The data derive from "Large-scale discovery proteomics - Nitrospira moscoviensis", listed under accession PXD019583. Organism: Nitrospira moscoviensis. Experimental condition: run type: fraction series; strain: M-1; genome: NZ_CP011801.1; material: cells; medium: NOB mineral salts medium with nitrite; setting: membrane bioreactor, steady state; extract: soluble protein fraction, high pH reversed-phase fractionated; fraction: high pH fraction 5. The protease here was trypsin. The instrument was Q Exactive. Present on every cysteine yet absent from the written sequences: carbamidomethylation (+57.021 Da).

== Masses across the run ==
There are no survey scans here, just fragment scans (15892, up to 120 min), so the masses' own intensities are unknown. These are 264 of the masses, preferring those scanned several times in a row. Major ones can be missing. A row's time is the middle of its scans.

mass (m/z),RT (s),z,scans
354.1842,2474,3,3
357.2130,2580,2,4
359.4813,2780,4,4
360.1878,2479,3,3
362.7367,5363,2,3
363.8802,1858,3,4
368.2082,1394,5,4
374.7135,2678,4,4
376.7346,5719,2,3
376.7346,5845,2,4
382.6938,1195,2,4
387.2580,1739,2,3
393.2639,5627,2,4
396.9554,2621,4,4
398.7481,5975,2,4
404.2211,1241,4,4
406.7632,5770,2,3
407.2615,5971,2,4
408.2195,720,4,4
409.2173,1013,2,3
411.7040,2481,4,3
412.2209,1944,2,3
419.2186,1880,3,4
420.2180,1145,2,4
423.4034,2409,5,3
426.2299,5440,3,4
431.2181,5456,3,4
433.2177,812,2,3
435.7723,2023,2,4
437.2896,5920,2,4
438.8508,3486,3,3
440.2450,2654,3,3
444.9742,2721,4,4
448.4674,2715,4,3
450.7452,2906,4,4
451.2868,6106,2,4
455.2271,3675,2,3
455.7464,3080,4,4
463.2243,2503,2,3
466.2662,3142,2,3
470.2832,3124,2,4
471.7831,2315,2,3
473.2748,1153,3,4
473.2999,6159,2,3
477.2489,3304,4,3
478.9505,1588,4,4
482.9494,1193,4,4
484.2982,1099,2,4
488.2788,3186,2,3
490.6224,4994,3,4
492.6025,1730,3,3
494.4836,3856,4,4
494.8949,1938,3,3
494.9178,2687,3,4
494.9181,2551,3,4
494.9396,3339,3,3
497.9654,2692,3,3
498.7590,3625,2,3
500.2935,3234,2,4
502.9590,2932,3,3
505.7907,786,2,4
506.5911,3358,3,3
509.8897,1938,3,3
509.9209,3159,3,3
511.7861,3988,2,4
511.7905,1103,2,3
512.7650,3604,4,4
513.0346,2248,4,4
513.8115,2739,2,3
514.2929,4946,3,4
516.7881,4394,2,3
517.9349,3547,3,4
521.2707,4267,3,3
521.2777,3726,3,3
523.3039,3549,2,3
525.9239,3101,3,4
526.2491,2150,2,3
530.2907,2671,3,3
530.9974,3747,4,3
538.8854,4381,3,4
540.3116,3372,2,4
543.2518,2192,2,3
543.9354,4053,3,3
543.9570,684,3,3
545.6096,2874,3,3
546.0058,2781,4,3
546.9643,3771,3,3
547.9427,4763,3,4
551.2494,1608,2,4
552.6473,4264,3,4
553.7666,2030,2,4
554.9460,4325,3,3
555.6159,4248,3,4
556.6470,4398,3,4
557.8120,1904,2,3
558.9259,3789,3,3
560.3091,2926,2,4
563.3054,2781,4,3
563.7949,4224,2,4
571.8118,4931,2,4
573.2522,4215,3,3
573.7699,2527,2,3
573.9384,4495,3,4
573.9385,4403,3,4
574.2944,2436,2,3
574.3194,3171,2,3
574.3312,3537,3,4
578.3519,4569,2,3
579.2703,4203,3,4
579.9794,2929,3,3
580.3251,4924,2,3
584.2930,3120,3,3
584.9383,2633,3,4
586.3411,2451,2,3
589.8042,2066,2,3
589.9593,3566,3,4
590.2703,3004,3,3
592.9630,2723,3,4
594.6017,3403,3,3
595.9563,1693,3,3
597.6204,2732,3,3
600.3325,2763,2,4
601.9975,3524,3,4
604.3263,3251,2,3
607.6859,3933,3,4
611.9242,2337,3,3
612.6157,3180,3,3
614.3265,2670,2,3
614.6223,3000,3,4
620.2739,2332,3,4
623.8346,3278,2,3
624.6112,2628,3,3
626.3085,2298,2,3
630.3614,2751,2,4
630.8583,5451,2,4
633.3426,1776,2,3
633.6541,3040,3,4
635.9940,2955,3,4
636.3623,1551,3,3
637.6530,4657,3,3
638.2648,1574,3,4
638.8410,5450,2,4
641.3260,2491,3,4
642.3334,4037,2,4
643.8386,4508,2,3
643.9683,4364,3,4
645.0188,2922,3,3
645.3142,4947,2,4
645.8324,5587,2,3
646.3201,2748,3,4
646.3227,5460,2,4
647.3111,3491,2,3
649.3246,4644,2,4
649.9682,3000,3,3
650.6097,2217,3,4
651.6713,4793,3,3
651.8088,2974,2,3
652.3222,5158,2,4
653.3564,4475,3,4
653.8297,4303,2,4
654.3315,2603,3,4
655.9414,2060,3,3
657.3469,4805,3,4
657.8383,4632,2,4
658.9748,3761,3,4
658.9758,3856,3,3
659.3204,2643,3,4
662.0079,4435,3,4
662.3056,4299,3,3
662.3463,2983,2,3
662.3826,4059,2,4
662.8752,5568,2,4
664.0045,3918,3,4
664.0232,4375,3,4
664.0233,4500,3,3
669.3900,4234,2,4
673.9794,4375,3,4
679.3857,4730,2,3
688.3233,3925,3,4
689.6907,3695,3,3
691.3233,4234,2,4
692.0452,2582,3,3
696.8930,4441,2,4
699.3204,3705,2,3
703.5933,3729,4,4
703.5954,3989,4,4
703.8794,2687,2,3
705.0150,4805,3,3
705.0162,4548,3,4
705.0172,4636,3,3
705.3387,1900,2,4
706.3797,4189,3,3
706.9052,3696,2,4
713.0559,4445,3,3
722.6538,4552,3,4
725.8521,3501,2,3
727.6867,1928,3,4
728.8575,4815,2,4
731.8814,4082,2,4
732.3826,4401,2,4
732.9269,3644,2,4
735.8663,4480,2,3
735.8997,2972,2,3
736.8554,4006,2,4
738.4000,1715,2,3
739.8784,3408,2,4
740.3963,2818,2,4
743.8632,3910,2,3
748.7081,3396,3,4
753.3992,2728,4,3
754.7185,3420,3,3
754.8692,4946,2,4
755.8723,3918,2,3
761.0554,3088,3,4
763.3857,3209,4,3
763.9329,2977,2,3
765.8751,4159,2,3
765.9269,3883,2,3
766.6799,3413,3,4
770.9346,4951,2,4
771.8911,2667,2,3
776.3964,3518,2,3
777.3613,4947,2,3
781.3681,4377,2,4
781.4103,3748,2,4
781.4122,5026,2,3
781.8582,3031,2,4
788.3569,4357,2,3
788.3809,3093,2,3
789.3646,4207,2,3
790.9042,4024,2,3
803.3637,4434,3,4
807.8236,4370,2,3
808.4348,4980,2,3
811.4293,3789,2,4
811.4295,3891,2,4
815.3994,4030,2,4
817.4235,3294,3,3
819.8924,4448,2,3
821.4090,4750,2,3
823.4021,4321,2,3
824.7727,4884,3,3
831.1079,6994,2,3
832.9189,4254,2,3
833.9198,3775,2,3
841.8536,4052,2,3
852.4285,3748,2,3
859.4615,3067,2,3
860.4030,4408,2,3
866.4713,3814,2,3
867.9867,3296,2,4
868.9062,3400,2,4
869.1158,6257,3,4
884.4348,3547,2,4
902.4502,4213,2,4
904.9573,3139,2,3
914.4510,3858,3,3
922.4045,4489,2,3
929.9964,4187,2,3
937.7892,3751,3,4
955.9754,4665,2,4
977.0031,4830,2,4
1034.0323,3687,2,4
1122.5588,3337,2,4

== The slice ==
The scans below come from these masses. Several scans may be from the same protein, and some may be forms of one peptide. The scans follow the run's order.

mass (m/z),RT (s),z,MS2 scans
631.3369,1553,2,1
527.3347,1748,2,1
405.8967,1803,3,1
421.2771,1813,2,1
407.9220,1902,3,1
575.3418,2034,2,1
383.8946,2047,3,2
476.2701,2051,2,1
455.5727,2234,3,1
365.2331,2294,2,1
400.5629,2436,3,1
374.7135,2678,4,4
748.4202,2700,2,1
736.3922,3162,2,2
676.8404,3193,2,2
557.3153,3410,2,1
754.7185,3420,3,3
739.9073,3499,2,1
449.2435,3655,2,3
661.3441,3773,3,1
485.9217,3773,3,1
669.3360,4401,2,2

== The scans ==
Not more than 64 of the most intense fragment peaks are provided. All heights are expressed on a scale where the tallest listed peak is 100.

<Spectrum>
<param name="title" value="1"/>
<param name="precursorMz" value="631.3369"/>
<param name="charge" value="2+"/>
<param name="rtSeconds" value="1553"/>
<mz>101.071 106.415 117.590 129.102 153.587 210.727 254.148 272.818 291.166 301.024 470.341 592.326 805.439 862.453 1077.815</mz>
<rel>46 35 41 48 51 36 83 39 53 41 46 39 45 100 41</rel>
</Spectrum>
Best candidate: ATVQGGGVTSLGSK
Confidence in the match: 90%
Not ruled out: nothing close
Peak annotations:
Q immonium	101.071
y1-H2O	129.102
b3-H2O	254.148
y3	291.166
y6	592.326
y9	805.439
y10	862.453

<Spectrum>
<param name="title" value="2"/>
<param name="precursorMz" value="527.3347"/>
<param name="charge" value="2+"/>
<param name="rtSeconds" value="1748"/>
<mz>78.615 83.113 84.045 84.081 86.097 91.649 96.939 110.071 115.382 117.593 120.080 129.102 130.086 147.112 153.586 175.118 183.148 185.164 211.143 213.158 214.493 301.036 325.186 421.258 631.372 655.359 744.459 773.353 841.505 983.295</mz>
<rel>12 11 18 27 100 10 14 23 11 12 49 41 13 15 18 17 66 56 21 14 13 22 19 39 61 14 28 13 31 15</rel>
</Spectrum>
Best candidate: VLPIGGLKEK
Confidence in the match: 90%
Not ruled out: nothing close
Peak annotations:
E-H2O immonium	84.045
K-NH3 immonium	84.081
L/I immonium	86.097
y1-H2O	129.102
y1-NH3	130.086
y1	147.112
internal LP-CO	183.148
a2	185.164
internal LP	211.143
b2	213.158
internal PIGG	325.186
y8^2+	421.258
y6	631.372
y7	744.459
y8	841.505

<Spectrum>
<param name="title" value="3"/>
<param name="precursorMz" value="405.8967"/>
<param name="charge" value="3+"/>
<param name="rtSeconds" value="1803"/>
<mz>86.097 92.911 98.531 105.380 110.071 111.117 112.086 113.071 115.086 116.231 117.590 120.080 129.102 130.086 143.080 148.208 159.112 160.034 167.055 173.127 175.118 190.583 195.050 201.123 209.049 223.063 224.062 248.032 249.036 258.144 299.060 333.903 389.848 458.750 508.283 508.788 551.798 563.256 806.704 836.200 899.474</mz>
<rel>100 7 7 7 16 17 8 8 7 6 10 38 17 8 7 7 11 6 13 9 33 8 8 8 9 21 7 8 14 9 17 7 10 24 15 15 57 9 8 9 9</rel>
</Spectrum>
Best candidate: ISVAALRGEGSR
Confidence in the match: 90%
Not ruled out: nothing close
Peak annotations:
L/I immonium	86.097
R-NH3 immonium	112.086
internal AA-CO	115.086
internal AA	143.080
a2	173.127
y1	175.118
b2	201.123
internal SVA	258.144
y9^2+	458.750
y10^2+	508.283
y10^2+ M+1	508.788
y11^2+	551.798
y9-NH3	899.474

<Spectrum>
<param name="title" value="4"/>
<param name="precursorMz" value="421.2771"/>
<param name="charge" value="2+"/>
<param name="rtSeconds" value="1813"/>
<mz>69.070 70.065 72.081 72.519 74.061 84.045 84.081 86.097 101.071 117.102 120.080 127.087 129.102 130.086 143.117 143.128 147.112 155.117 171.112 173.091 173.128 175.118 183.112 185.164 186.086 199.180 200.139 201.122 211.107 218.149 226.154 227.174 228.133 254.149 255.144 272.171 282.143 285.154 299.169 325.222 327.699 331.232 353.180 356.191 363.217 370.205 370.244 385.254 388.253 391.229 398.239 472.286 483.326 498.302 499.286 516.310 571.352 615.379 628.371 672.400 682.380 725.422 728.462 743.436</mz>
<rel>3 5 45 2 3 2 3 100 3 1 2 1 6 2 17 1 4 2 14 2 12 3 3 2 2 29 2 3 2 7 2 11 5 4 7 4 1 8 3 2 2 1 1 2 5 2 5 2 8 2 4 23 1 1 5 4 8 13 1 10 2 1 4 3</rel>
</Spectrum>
Best candidate: ILVQGIAK
Confidence in the match: 99%
Not ruled out: nothing close
Peak annotations:
V immonium	72.081
Q-NH3 immonium	84.045
K-NH3 immonium	84.081
L/I immonium	86.097
Q immonium	101.071
y1-H2O	129.102
y1-NH3	130.086
internal GI-CO	143.117
y1	147.112
internal GI	171.112
internal QG	186.086
a2	199.180
y2-H2O	200.139
y2-NH3	201.122
y2	218.149
b2	227.174
internal VQ	228.133
internal VQG	285.154
internal QGI	299.169
y3	331.232
internal QGIA	370.205
y4-H2O	370.244
y4	388.253
internal LVQG	398.239
y5-NH3	499.286
y5	516.310
y6	615.379
y7	728.462

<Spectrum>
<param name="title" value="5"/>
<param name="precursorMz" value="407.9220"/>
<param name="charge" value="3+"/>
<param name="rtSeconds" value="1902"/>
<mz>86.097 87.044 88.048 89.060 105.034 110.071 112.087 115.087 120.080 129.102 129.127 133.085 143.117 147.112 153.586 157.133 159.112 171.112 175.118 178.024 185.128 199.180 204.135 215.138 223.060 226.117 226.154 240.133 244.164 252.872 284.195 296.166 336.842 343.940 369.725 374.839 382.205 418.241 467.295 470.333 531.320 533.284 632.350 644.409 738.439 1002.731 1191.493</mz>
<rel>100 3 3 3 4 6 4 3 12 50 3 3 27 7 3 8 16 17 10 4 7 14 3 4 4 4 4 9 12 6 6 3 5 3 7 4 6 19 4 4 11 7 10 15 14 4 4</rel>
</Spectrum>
Best candidate: IIEKPGAGVLPK
Confidence in the match: 90%
Not ruled out: nothing close
Peak annotations:
L/I immonium	86.097
y1-H2O	129.102
y1	147.112
a2	199.180
internal PGA	226.117
y2-H2O	226.154
y2	244.164
y8^2+	369.725
b4-NH3	467.295
y8	738.439

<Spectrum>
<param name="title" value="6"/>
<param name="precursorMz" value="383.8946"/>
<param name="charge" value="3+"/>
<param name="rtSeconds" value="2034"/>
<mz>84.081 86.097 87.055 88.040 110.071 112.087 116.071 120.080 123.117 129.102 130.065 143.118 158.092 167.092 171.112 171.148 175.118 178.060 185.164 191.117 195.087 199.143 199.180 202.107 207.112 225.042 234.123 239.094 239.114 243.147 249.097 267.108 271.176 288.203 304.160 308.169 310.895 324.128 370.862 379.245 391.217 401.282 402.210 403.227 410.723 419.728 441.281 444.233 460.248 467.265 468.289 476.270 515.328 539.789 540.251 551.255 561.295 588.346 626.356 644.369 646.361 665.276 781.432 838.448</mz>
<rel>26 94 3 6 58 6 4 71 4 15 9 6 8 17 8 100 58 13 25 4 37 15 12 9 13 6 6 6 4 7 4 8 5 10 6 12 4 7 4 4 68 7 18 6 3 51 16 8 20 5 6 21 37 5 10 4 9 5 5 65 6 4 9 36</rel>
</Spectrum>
Best candidate: VVIGHENILR
Confidence in the match: 99%
Not ruled out: nothing close
Peak annotations:
L/I immonium	86.097
N immonium	87.055
H immonium	110.071
R-NH3 immonium	112.087
internal IG-CO	143.118
y1-NH3	158.092
internal GH-CO	167.092
internal IG	171.112
a2	171.148
y1	175.118
internal GH	195.087
b2	199.143
internal HE-CO	239.114
internal HE-H2O	249.097
internal HE	267.108
y2-NH3	271.176
y2	288.203
internal IGH	308.169
internal GHE	324.128
y6^2+	391.217
y3	401.282
y7-H2O^2+	410.723
y7^2+	419.728
y8-H2O^2+	467.265
y8^2+	476.270
y4	515.328
y5-H2O	626.356
y5	644.369
y6	781.432
y7	838.448

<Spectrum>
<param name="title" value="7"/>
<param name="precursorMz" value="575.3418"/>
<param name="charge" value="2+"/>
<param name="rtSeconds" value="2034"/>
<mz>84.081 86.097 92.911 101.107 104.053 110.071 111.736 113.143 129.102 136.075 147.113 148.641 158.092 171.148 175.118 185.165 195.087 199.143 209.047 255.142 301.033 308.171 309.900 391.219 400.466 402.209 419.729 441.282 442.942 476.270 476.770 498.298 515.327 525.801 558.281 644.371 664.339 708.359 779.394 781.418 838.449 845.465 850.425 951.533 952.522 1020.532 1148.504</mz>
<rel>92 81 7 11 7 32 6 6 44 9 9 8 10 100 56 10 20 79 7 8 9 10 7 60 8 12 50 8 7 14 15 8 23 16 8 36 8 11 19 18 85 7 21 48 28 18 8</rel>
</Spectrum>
Same neutral mass as scan 6, at another charge and at about the same time. The peaks in common include that scan's b2, y1, y4, y5, y6^2+, y7, y7^2+ and y8^2+.
Best candidate: VVIGHENILR
Confidence in the match: 90%
Not ruled out: nothing close
Peak annotations:
L/I immonium	86.097
H immonium	110.071
y1-NH3	158.092
a2	171.148
y1	175.118
internal GH	195.087
b2	199.143
internal IGH	308.171
y6^2+	391.219
y7^2+	419.729
y8^2+	476.270
y8^2+ M+1	476.770
y4-NH3	498.298
y4	515.327
y9^2+	525.801
y5	644.371
y7	838.449
y8	951.533

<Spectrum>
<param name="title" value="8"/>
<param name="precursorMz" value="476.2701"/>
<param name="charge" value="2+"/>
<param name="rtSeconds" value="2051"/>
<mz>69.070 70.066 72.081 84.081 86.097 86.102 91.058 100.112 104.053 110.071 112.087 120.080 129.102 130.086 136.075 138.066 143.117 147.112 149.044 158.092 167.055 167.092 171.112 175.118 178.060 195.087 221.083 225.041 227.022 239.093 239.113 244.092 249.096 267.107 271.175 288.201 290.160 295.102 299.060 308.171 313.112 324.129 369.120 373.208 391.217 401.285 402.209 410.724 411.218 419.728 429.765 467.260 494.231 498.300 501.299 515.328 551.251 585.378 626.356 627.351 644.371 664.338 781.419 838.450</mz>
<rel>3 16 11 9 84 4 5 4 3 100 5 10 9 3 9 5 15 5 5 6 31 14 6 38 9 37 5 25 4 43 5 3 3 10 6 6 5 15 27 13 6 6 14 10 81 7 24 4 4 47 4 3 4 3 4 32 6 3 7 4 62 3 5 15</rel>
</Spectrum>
Against scan 6, this peptide measures about 198.14 Da lighter. The peaks in common include that scan's y1, y2, y3, y4, y5, y6^2+, y7 and y7^2+.
Best candidate: IGHENILR
Confidence in the match: 99%
Not ruled out: nothing close
Peak annotations:
L/I immonium	86.097
H immonium	110.071
R-NH3 immonium	112.087
a2	143.117
y1-NH3	158.092
internal GH-CO	167.092
b2	171.112
y1	175.118
internal GH	195.087
internal HE-CO	239.113
internal EN	244.092
internal HE-H2O	249.096
internal HE	267.107
y2-NH3	271.175
y2	288.201
b3-H2O	290.160
b3	308.171
internal GHE	324.129
y6^2+	391.217
y3	401.285
y7-H2O^2+	410.724
y7-NH3^2+	411.218
y7^2+	419.728
prec-H2O^2+	467.260
internal HENI	494.231
y4-NH3	498.300
y4	515.328
b5	551.251
y5-H2O	626.356
y5	644.371
b6	664.338
y7	838.450

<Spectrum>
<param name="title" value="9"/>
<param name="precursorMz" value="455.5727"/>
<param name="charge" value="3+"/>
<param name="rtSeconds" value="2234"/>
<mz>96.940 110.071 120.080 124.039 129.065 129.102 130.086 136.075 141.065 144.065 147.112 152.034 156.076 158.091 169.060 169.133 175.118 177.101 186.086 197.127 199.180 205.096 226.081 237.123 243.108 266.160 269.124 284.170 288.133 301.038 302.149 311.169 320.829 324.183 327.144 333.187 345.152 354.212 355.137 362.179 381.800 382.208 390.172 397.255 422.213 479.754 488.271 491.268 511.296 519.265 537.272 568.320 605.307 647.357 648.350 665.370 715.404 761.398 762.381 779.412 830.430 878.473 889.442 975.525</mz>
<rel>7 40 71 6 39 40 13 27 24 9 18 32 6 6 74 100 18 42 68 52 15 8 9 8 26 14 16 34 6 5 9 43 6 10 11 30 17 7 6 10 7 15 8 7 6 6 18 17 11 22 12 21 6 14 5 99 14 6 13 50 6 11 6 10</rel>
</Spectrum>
Best candidate: GQGFPVNPGNLHK
Confidence in the match: 99%
Not ruled out: nothing close
Peak annotations:
H immonium	110.071
F immonium	120.080
y1-H2O	129.102
y1-NH3	130.086
y1	147.112
a2	158.091
b2-NH3	169.060
internal PV-CO	169.133
internal GF-CO	177.101
b2	186.086
internal PV	197.127
internal GF	205.096
b3-NH3	226.081
b3	243.108
y2-H2O	266.160
internal NPG	269.124
y2	284.170
internal GFP	302.149
internal PVN	311.169
y6^2+	333.187
a4	362.179
internal PGNL	382.208
b4	390.172
y3	397.255
internal GNLH	422.213
y9-NH3^2+	479.754
y9^2+	488.271
y4	511.296
internal PGNLH	519.265
y5	568.320
y6-NH3	648.350
y6	665.370
y7-NH3	762.381
y7	779.412
y8	878.473
y9	975.525

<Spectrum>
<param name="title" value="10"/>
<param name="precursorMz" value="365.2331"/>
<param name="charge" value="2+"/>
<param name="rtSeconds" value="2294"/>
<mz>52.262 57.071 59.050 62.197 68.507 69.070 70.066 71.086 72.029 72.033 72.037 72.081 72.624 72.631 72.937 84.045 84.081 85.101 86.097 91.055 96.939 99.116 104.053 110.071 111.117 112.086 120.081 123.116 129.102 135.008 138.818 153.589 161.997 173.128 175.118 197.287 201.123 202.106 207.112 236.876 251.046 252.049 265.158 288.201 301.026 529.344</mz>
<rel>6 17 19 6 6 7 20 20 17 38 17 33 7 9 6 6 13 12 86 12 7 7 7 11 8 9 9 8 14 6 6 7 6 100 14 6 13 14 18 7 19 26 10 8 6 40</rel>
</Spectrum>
Best candidate: ISVAALR
Confidence in the match: 75%
Not ruled out: nothing close
Peak annotations:
V immonium	72.081
L/I immonium	86.097
R-NH3 immonium	112.086
a2	173.128
y1	175.118
b2	201.123
y2	288.201
y5	529.344

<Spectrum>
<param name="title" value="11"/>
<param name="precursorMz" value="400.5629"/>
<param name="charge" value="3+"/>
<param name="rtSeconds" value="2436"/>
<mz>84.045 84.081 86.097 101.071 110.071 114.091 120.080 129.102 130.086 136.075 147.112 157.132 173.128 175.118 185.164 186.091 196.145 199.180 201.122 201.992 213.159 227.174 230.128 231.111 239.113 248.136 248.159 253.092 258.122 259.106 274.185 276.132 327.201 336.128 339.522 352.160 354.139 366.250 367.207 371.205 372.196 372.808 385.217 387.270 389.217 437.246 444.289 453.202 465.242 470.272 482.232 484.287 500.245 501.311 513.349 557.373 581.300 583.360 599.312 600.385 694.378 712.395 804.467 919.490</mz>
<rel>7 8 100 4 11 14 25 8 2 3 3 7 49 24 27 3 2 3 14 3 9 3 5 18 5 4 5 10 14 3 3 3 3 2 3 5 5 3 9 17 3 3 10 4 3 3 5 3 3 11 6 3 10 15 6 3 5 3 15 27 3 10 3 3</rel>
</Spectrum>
Best candidate: QFIVLVDHTK
Confidence in the match: 99%
Not ruled out: nothing close
Peak annotations:
Q-NH3 immonium	84.045
K-NH3 immonium	84.081
L/I immonium	86.097
a1	101.071
H immonium	110.071
F immonium	120.080
y1-H2O	129.102
y1-NH3	130.086
y1	147.112
internal IV-CO	185.164
internal IV	213.159
internal HT	239.113
a2	248.136
y2	248.159
internal DH	253.092
b2-H2O	258.122
b2-NH3	259.106
b2	276.132
internal DHT-H2O	336.128
internal VDH	352.160
internal DHT	354.139
y3-H2O	367.207
b3-H2O	371.205
y3	385.217
b3	389.217
internal LVDH	465.242
b4-H2O	470.272
y4-H2O	482.232
y4	500.245
y5-H2O	581.300
b5-H2O	583.360
y5	599.312
y6-H2O	694.378
y6	712.395

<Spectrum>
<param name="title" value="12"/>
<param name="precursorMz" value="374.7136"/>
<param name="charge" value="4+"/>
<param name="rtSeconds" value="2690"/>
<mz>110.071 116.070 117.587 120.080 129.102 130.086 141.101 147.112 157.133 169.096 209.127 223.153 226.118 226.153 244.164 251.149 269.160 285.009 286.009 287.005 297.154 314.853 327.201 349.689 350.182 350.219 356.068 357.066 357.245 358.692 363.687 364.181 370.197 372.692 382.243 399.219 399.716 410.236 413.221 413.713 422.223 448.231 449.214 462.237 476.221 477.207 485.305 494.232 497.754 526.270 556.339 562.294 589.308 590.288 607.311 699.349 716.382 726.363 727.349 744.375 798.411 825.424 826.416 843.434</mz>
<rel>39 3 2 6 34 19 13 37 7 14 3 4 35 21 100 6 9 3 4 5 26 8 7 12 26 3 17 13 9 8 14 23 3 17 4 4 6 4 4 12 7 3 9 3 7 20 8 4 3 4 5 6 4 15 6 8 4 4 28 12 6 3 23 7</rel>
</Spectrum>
Best candidate: QDLHIHVPAGAIPK
Confidence in the match: 99%
Not ruled out: nothing close
Peak annotations:
H immonium	110.071
y1-H2O	129.102
y1-NH3	130.086
internal PA-CO	141.101
y1	147.112
internal PA	169.096
internal LH-CO	223.153
internal PAG	226.118
y2-H2O	226.153
y2	244.164
internal LH	251.149
internal PAGA	297.154
y7^2+	327.201
y3	357.245
b6-H2O^2+	363.687
b6-NH3^2+	364.181
b6^2+	372.692
internal PAGAI	410.236
b7-H2O^2+	413.221
b7-NH3^2+	413.713
b7^2+	422.223
b8-NH3^2+	462.237
b4-H2O	476.221
b4-NH3	477.207
y5	485.305
b4	494.232
b9-NH3^2+	497.754
b10-NH3^2+	526.270
y6	556.339
b5-H2O	589.308
b5-NH3	590.288
b5	607.311
a6	716.382
b6-H2O	726.363
b6-NH3	727.349
b6	744.375
b7-H2O	825.424
b7-NH3	826.416
b7	843.434

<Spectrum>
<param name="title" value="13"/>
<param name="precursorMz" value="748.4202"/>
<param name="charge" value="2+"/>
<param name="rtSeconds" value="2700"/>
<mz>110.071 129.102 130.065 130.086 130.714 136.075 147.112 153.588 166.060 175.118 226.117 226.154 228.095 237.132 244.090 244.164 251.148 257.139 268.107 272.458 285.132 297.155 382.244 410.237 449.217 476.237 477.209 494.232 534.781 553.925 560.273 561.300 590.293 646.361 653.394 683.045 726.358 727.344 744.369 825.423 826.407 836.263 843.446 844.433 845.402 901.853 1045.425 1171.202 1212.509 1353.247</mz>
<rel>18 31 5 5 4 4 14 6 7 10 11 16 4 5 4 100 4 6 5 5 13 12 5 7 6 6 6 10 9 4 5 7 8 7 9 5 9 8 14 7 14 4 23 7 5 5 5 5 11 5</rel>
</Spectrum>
Same neutral mass as scan 12, at another charge and at about the same time. Recurring here: that scan's b4, b6, b7, y1 and y2.
Best candidate: QDLHIHVPAGAIPK
Confidence in the match: 99%
Not ruled out: nothing close
Peak annotations:
H immonium	110.071
y1-H2O	129.102
y1-NH3	130.086
y1	147.112
internal PAG	226.117
y2-H2O	226.154
internal HV	237.132
b2	244.090
y2	244.164
internal LH	251.148
internal PAGA	297.155
internal PAGAI	410.237
b4-NH3	477.209
b4	494.232
b10^2+	534.781
b11-H2O^2+	561.300
b5-NH3	590.293
y7	653.394
b6-H2O	726.358
b6-NH3	727.344
b6	744.369
b7-H2O	825.423
b7-NH3	826.407
b7	843.446

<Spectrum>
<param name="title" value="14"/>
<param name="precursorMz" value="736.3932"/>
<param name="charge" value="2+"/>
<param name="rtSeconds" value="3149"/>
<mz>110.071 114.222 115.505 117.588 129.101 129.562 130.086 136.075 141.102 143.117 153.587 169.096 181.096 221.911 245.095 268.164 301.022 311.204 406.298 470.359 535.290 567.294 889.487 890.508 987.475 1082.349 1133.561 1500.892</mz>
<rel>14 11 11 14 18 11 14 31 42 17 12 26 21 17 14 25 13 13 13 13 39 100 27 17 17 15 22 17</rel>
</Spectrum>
Best candidate: no reliable match

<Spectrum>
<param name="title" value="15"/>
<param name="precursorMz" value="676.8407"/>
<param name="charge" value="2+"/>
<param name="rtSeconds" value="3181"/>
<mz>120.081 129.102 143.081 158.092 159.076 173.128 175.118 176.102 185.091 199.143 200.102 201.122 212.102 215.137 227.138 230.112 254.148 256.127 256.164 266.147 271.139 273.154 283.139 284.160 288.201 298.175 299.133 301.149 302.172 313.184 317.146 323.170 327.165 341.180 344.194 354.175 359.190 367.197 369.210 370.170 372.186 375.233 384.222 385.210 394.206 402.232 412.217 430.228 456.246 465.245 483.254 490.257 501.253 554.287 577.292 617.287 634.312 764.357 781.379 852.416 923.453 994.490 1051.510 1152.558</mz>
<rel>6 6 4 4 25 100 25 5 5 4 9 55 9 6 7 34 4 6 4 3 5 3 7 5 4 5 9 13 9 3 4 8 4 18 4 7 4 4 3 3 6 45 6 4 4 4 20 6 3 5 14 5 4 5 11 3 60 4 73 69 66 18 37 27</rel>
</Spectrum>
Best candidate: SLTGAAAFGSDSLR
Confidence in the match: 99%
Not ruled out: nothing close
Peak annotations:
F immonium	120.081
internal AA	143.081
y1-NH3	158.092
internal TG	159.076
a2	173.128
y1	175.118
internal GAA	200.102
b2	201.122
internal TGA-H2O	212.102
internal LT	215.137
internal TGA	230.112
internal GAAA	271.139
b3-H2O	284.160
y2	288.201
internal TGAA	301.149
b3	302.172
b4-H2O	341.180
b4	359.190
y3	375.233
a5	402.232
b5-H2O	412.217
b5	430.228
b6-H2O	483.254
y4	490.257
b7-H2O	554.287
y5	577.292
y6-NH3	617.287
y6	634.312
y7-NH3	764.357
y7	781.379
y8	852.416
y9	923.453
y10	994.490
y11	1051.510
y12	1152.558

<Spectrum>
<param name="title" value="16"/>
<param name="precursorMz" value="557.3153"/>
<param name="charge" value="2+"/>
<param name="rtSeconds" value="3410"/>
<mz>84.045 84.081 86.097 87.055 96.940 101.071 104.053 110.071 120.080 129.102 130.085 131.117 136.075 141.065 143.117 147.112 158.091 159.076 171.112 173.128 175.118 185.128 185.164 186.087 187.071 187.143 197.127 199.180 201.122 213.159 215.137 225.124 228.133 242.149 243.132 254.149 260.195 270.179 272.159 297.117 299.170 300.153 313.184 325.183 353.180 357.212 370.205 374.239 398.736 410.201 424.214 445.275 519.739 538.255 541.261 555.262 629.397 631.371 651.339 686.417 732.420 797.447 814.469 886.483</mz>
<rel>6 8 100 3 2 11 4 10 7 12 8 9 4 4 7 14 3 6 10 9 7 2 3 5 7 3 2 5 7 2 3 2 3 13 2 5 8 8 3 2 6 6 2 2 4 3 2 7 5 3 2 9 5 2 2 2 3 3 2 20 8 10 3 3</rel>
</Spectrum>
Best candidate: ADLQGALANLK
Confidence in the match: 99%
Not ruled out: nothing close
Peak annotations:
Q-NH3 immonium	84.045
K-NH3 immonium	84.081
L/I immonium	86.097
N immonium	87.055
Q immonium	101.071
y1-H2O	129.102
y1-NH3	130.085
y1	147.112
internal QG-CO	158.091
a2	159.076
internal AL	185.128
internal QG	186.087
b2	187.071
internal NL	228.133
internal LQ	242.149
y2	260.195
a3	272.159
internal LQG	299.170
b3	300.153
internal GALA	313.184
y3-NH3	357.212
internal LQGA	370.205
y3	374.239
b4-H2O	410.201
y4	445.275
b6-H2O	538.255
y6	629.397
b7-H2O	651.339
y7	686.417
y8-NH3	797.447
y8	814.469

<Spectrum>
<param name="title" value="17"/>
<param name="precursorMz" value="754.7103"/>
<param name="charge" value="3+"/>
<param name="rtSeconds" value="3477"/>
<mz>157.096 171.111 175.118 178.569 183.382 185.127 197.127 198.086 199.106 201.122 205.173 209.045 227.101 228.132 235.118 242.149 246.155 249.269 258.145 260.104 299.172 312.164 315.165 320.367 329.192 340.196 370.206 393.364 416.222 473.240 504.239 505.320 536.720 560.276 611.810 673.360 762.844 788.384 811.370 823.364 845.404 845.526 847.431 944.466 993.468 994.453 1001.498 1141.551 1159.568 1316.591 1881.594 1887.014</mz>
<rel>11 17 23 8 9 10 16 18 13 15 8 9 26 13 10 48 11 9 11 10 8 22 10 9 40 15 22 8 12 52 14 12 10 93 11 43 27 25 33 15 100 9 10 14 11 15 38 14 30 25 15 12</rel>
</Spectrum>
Best candidate: unknown

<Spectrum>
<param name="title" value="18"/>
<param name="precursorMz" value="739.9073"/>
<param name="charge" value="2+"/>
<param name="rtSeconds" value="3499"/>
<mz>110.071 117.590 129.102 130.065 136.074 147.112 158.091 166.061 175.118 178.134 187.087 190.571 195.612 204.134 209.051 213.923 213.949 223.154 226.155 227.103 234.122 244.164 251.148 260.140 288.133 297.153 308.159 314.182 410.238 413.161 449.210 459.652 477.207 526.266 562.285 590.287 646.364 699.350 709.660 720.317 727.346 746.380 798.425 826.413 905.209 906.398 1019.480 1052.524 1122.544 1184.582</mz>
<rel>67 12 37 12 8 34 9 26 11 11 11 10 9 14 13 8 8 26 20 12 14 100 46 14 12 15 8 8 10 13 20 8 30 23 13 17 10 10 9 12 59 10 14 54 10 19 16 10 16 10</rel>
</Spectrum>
Relative to scan 12, this peptide measures about 17.03 Da lighter. The peaks in common include that scan's y1 and y2. Moved by the same mass: scan 12's b4 to 477.207, b5 to 590.287, b6 to 727.346, b7 to 826.413.
Best candidate: [-17.0265]-QDLHIHVPAGAIPK
Confidence in the match: 99%
Not ruled out: nothing close
Peak annotations:
H immonium	110.071
y1-H2O	129.102
y1	147.112
b2-H2O	209.051
y2-H2O	226.155
y2	244.164
internal PAGA	297.153
internal PAGAI	410.238
a4	449.210
b4	477.207
b10^2+	526.266
b5	590.287
a6	699.350
b6	727.346
a7	798.425
b7	826.413

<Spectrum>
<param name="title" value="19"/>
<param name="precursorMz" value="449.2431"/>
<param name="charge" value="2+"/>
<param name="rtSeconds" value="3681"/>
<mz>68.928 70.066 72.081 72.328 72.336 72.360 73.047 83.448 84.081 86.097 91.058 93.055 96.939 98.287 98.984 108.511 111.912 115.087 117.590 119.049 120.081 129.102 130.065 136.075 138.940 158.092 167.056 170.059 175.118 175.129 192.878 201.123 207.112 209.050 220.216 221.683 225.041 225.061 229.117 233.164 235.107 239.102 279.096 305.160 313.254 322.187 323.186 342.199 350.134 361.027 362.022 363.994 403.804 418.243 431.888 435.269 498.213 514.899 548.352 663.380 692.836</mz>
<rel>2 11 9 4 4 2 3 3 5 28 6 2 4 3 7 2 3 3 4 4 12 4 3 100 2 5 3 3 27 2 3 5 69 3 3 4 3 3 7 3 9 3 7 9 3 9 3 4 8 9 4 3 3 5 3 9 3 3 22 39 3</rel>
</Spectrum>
Best candidate: AYDLLFR
Confidence in the match: 99%
Not ruled out: nothing close
Peak annotations:
L/I immonium	86.097
F immonium	120.081
Y immonium	136.075
y1-NH3	158.092
y1	175.118
internal DL-CO	201.123
a2	207.112
internal DL	229.117
b2	235.107
internal YD	279.096
y2-NH3	305.160
y2	322.187
y5-H2O^2+	323.186
internal DLL	342.199
b3	350.134
y3-NH3	418.243
y3	435.269
y4	548.352
y5	663.380

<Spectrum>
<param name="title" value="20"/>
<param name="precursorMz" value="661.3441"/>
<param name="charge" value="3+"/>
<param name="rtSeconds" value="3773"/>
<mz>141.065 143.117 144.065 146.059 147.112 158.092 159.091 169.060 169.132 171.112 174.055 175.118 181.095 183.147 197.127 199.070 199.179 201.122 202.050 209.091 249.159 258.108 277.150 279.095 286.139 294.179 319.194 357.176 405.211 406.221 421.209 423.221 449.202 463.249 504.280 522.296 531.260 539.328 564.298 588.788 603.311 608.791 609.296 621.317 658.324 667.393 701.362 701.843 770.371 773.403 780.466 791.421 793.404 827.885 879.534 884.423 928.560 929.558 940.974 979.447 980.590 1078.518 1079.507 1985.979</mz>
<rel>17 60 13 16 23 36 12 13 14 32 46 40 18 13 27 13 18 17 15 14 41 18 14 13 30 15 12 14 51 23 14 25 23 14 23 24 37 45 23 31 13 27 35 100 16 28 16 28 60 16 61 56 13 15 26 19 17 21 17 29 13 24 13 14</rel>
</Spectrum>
Best candidate: AVDYVKDGMVIGLGTGSTAK
Confidence in the match: 99%
Not ruled out: nothing close
Peak annotations:
a2	143.117
y1	147.112
b2	171.112
y2-NH3	201.122
b3	286.139
y3	319.194
a4	421.209
b4	449.202
y5	463.249
y6	564.298
y7-H2O	603.311
y7	621.317
y9	791.421
b9	979.447
b10	1078.518

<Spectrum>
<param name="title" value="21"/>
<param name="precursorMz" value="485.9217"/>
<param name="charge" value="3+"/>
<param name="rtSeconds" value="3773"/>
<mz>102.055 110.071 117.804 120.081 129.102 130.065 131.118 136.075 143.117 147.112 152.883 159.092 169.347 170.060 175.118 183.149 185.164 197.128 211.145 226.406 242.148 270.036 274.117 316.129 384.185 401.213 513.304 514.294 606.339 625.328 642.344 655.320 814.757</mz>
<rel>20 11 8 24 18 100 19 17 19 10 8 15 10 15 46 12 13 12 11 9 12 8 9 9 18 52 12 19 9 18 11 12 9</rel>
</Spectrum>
Best candidate: LQSWEAVQIPER
Confidence in the match: 90%
Not ruled out: nothing close
Peak annotations:
E immonium	102.055
W immonium	159.092
y1	175.118
b2	242.148
y3-NH3	384.185
y3	401.213
y4	514.294
y5-NH3	625.328

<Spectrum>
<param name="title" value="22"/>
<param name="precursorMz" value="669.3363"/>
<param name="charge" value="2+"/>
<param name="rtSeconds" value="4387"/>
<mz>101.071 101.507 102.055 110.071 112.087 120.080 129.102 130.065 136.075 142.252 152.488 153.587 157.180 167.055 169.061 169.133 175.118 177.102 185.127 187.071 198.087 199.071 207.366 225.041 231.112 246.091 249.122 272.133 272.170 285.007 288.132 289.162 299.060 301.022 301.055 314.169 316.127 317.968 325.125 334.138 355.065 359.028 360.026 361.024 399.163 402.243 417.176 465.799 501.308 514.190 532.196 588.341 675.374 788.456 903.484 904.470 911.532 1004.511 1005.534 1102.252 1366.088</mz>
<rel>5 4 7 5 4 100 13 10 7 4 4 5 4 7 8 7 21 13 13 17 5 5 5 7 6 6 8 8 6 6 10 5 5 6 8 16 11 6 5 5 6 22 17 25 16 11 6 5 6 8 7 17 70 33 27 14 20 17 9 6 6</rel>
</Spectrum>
Best candidate: EGFTDISSVLNR
Confidence in the match: 99%
Not ruled out: nothing close
Peak annotations:
a1	102.055
R-NH3 immonium	112.087
F immonium	120.080
b2-H2O	169.061
y1	175.118
b2	187.071
internal FT-H2O	231.112
internal FT	249.122
y2-NH3	272.133
y2	289.162
b3-H2O	316.127
b3	334.138
y3	402.243
b4-H2O	417.176
y4	501.308
b5-H2O	532.196
y5	588.341
y6	675.374
y7	788.456
y8	903.484

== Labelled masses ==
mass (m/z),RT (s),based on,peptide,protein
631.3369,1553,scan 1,ATVQGGGVTSLGSK,lpxA
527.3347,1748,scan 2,VLPIGGLKEK,lon
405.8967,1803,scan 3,ISVAALRGEGSR,hisG
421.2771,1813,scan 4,ILVQGIAK,lon
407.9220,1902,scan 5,IIEKPGAGVLPK,a variant or close relative of Uncharacterized protein (A0A0K2GHH2)
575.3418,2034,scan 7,VVIGHENILR,lpxA
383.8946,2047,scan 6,VVIGHENILR,lpxA
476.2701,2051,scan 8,IGHENILR,lpxA
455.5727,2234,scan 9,GQGFPVNPGNLHK,lon
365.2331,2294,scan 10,ISVAALR (uncertain),"hisG, if the peptide is right"
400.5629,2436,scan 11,QFIVLVDHTK,rpiA
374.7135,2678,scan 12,QDLHIHVPAGAIPK,lon
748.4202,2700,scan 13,QDLHIHVPAGAIPK,lon
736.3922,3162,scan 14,not assigned,-
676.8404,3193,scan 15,SLTGAAAFGSDSLR,Uncharacterized protein (A0A0K2GHH2)
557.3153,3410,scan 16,ADLQGALANLK,"Putative Efflux transporter, membrane fusion protein (A0A0K2GIH5)"
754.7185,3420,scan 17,not assigned,-
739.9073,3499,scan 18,[-17.0265]-QDLHIHVPAGAIPK,lon
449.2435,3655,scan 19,AYDLLFR,lpxA
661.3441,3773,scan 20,AVDYVKDGMVIGLGTGSTAK,rpiA
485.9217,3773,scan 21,LQSWEAVQIPER,"Putative Efflux transporter, membrane fusion protein (A0A0K2GIH5)"
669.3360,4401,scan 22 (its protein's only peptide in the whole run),EGFTDISSVLNR,"Putative Transcriptional regulator, Crp/Fnr family (A0A0K2GFD1) (rests on one peptide)"

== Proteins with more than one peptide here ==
- Scans 1, 6, 7, 8 and 19: 4 peptides of Acyl-[acyl-carrier-protein]--UDP-N-acetylglucosamine O-acyltransferase (lpxA, A0A0K2GG54). These scans cover residues 79-88, 96-109 and 214-220 of its 270 residues.
- Scans 2, 4, 9, 12, 13 and 18: 4 peptides of Lon protease (lon, A0A0K2GGH6). These scans cover residues 100-107, 577-589, 674-687 and 725-734 of its 835 residues.
- Scans 5 and 15: 2 peptides of Uncharacterized protein (NITMOv2_3924, A0A0K2GHH2) or of its close relatives.
- Scans 11 and 20: 2 peptides of Ribose-5-phosphate isomerase A (rpiA, A0A0K2G6W0). These scans cover residues 18-37 and 118-127 of its 233 residues.
- Scans 16 and 21: 2 peptides of Putative Efflux transporter, membrane fusion protein (NITMOv2_4292, A0A0K2GIH5). These scans cover residues 36-47 and 237-247 of its 478 residues.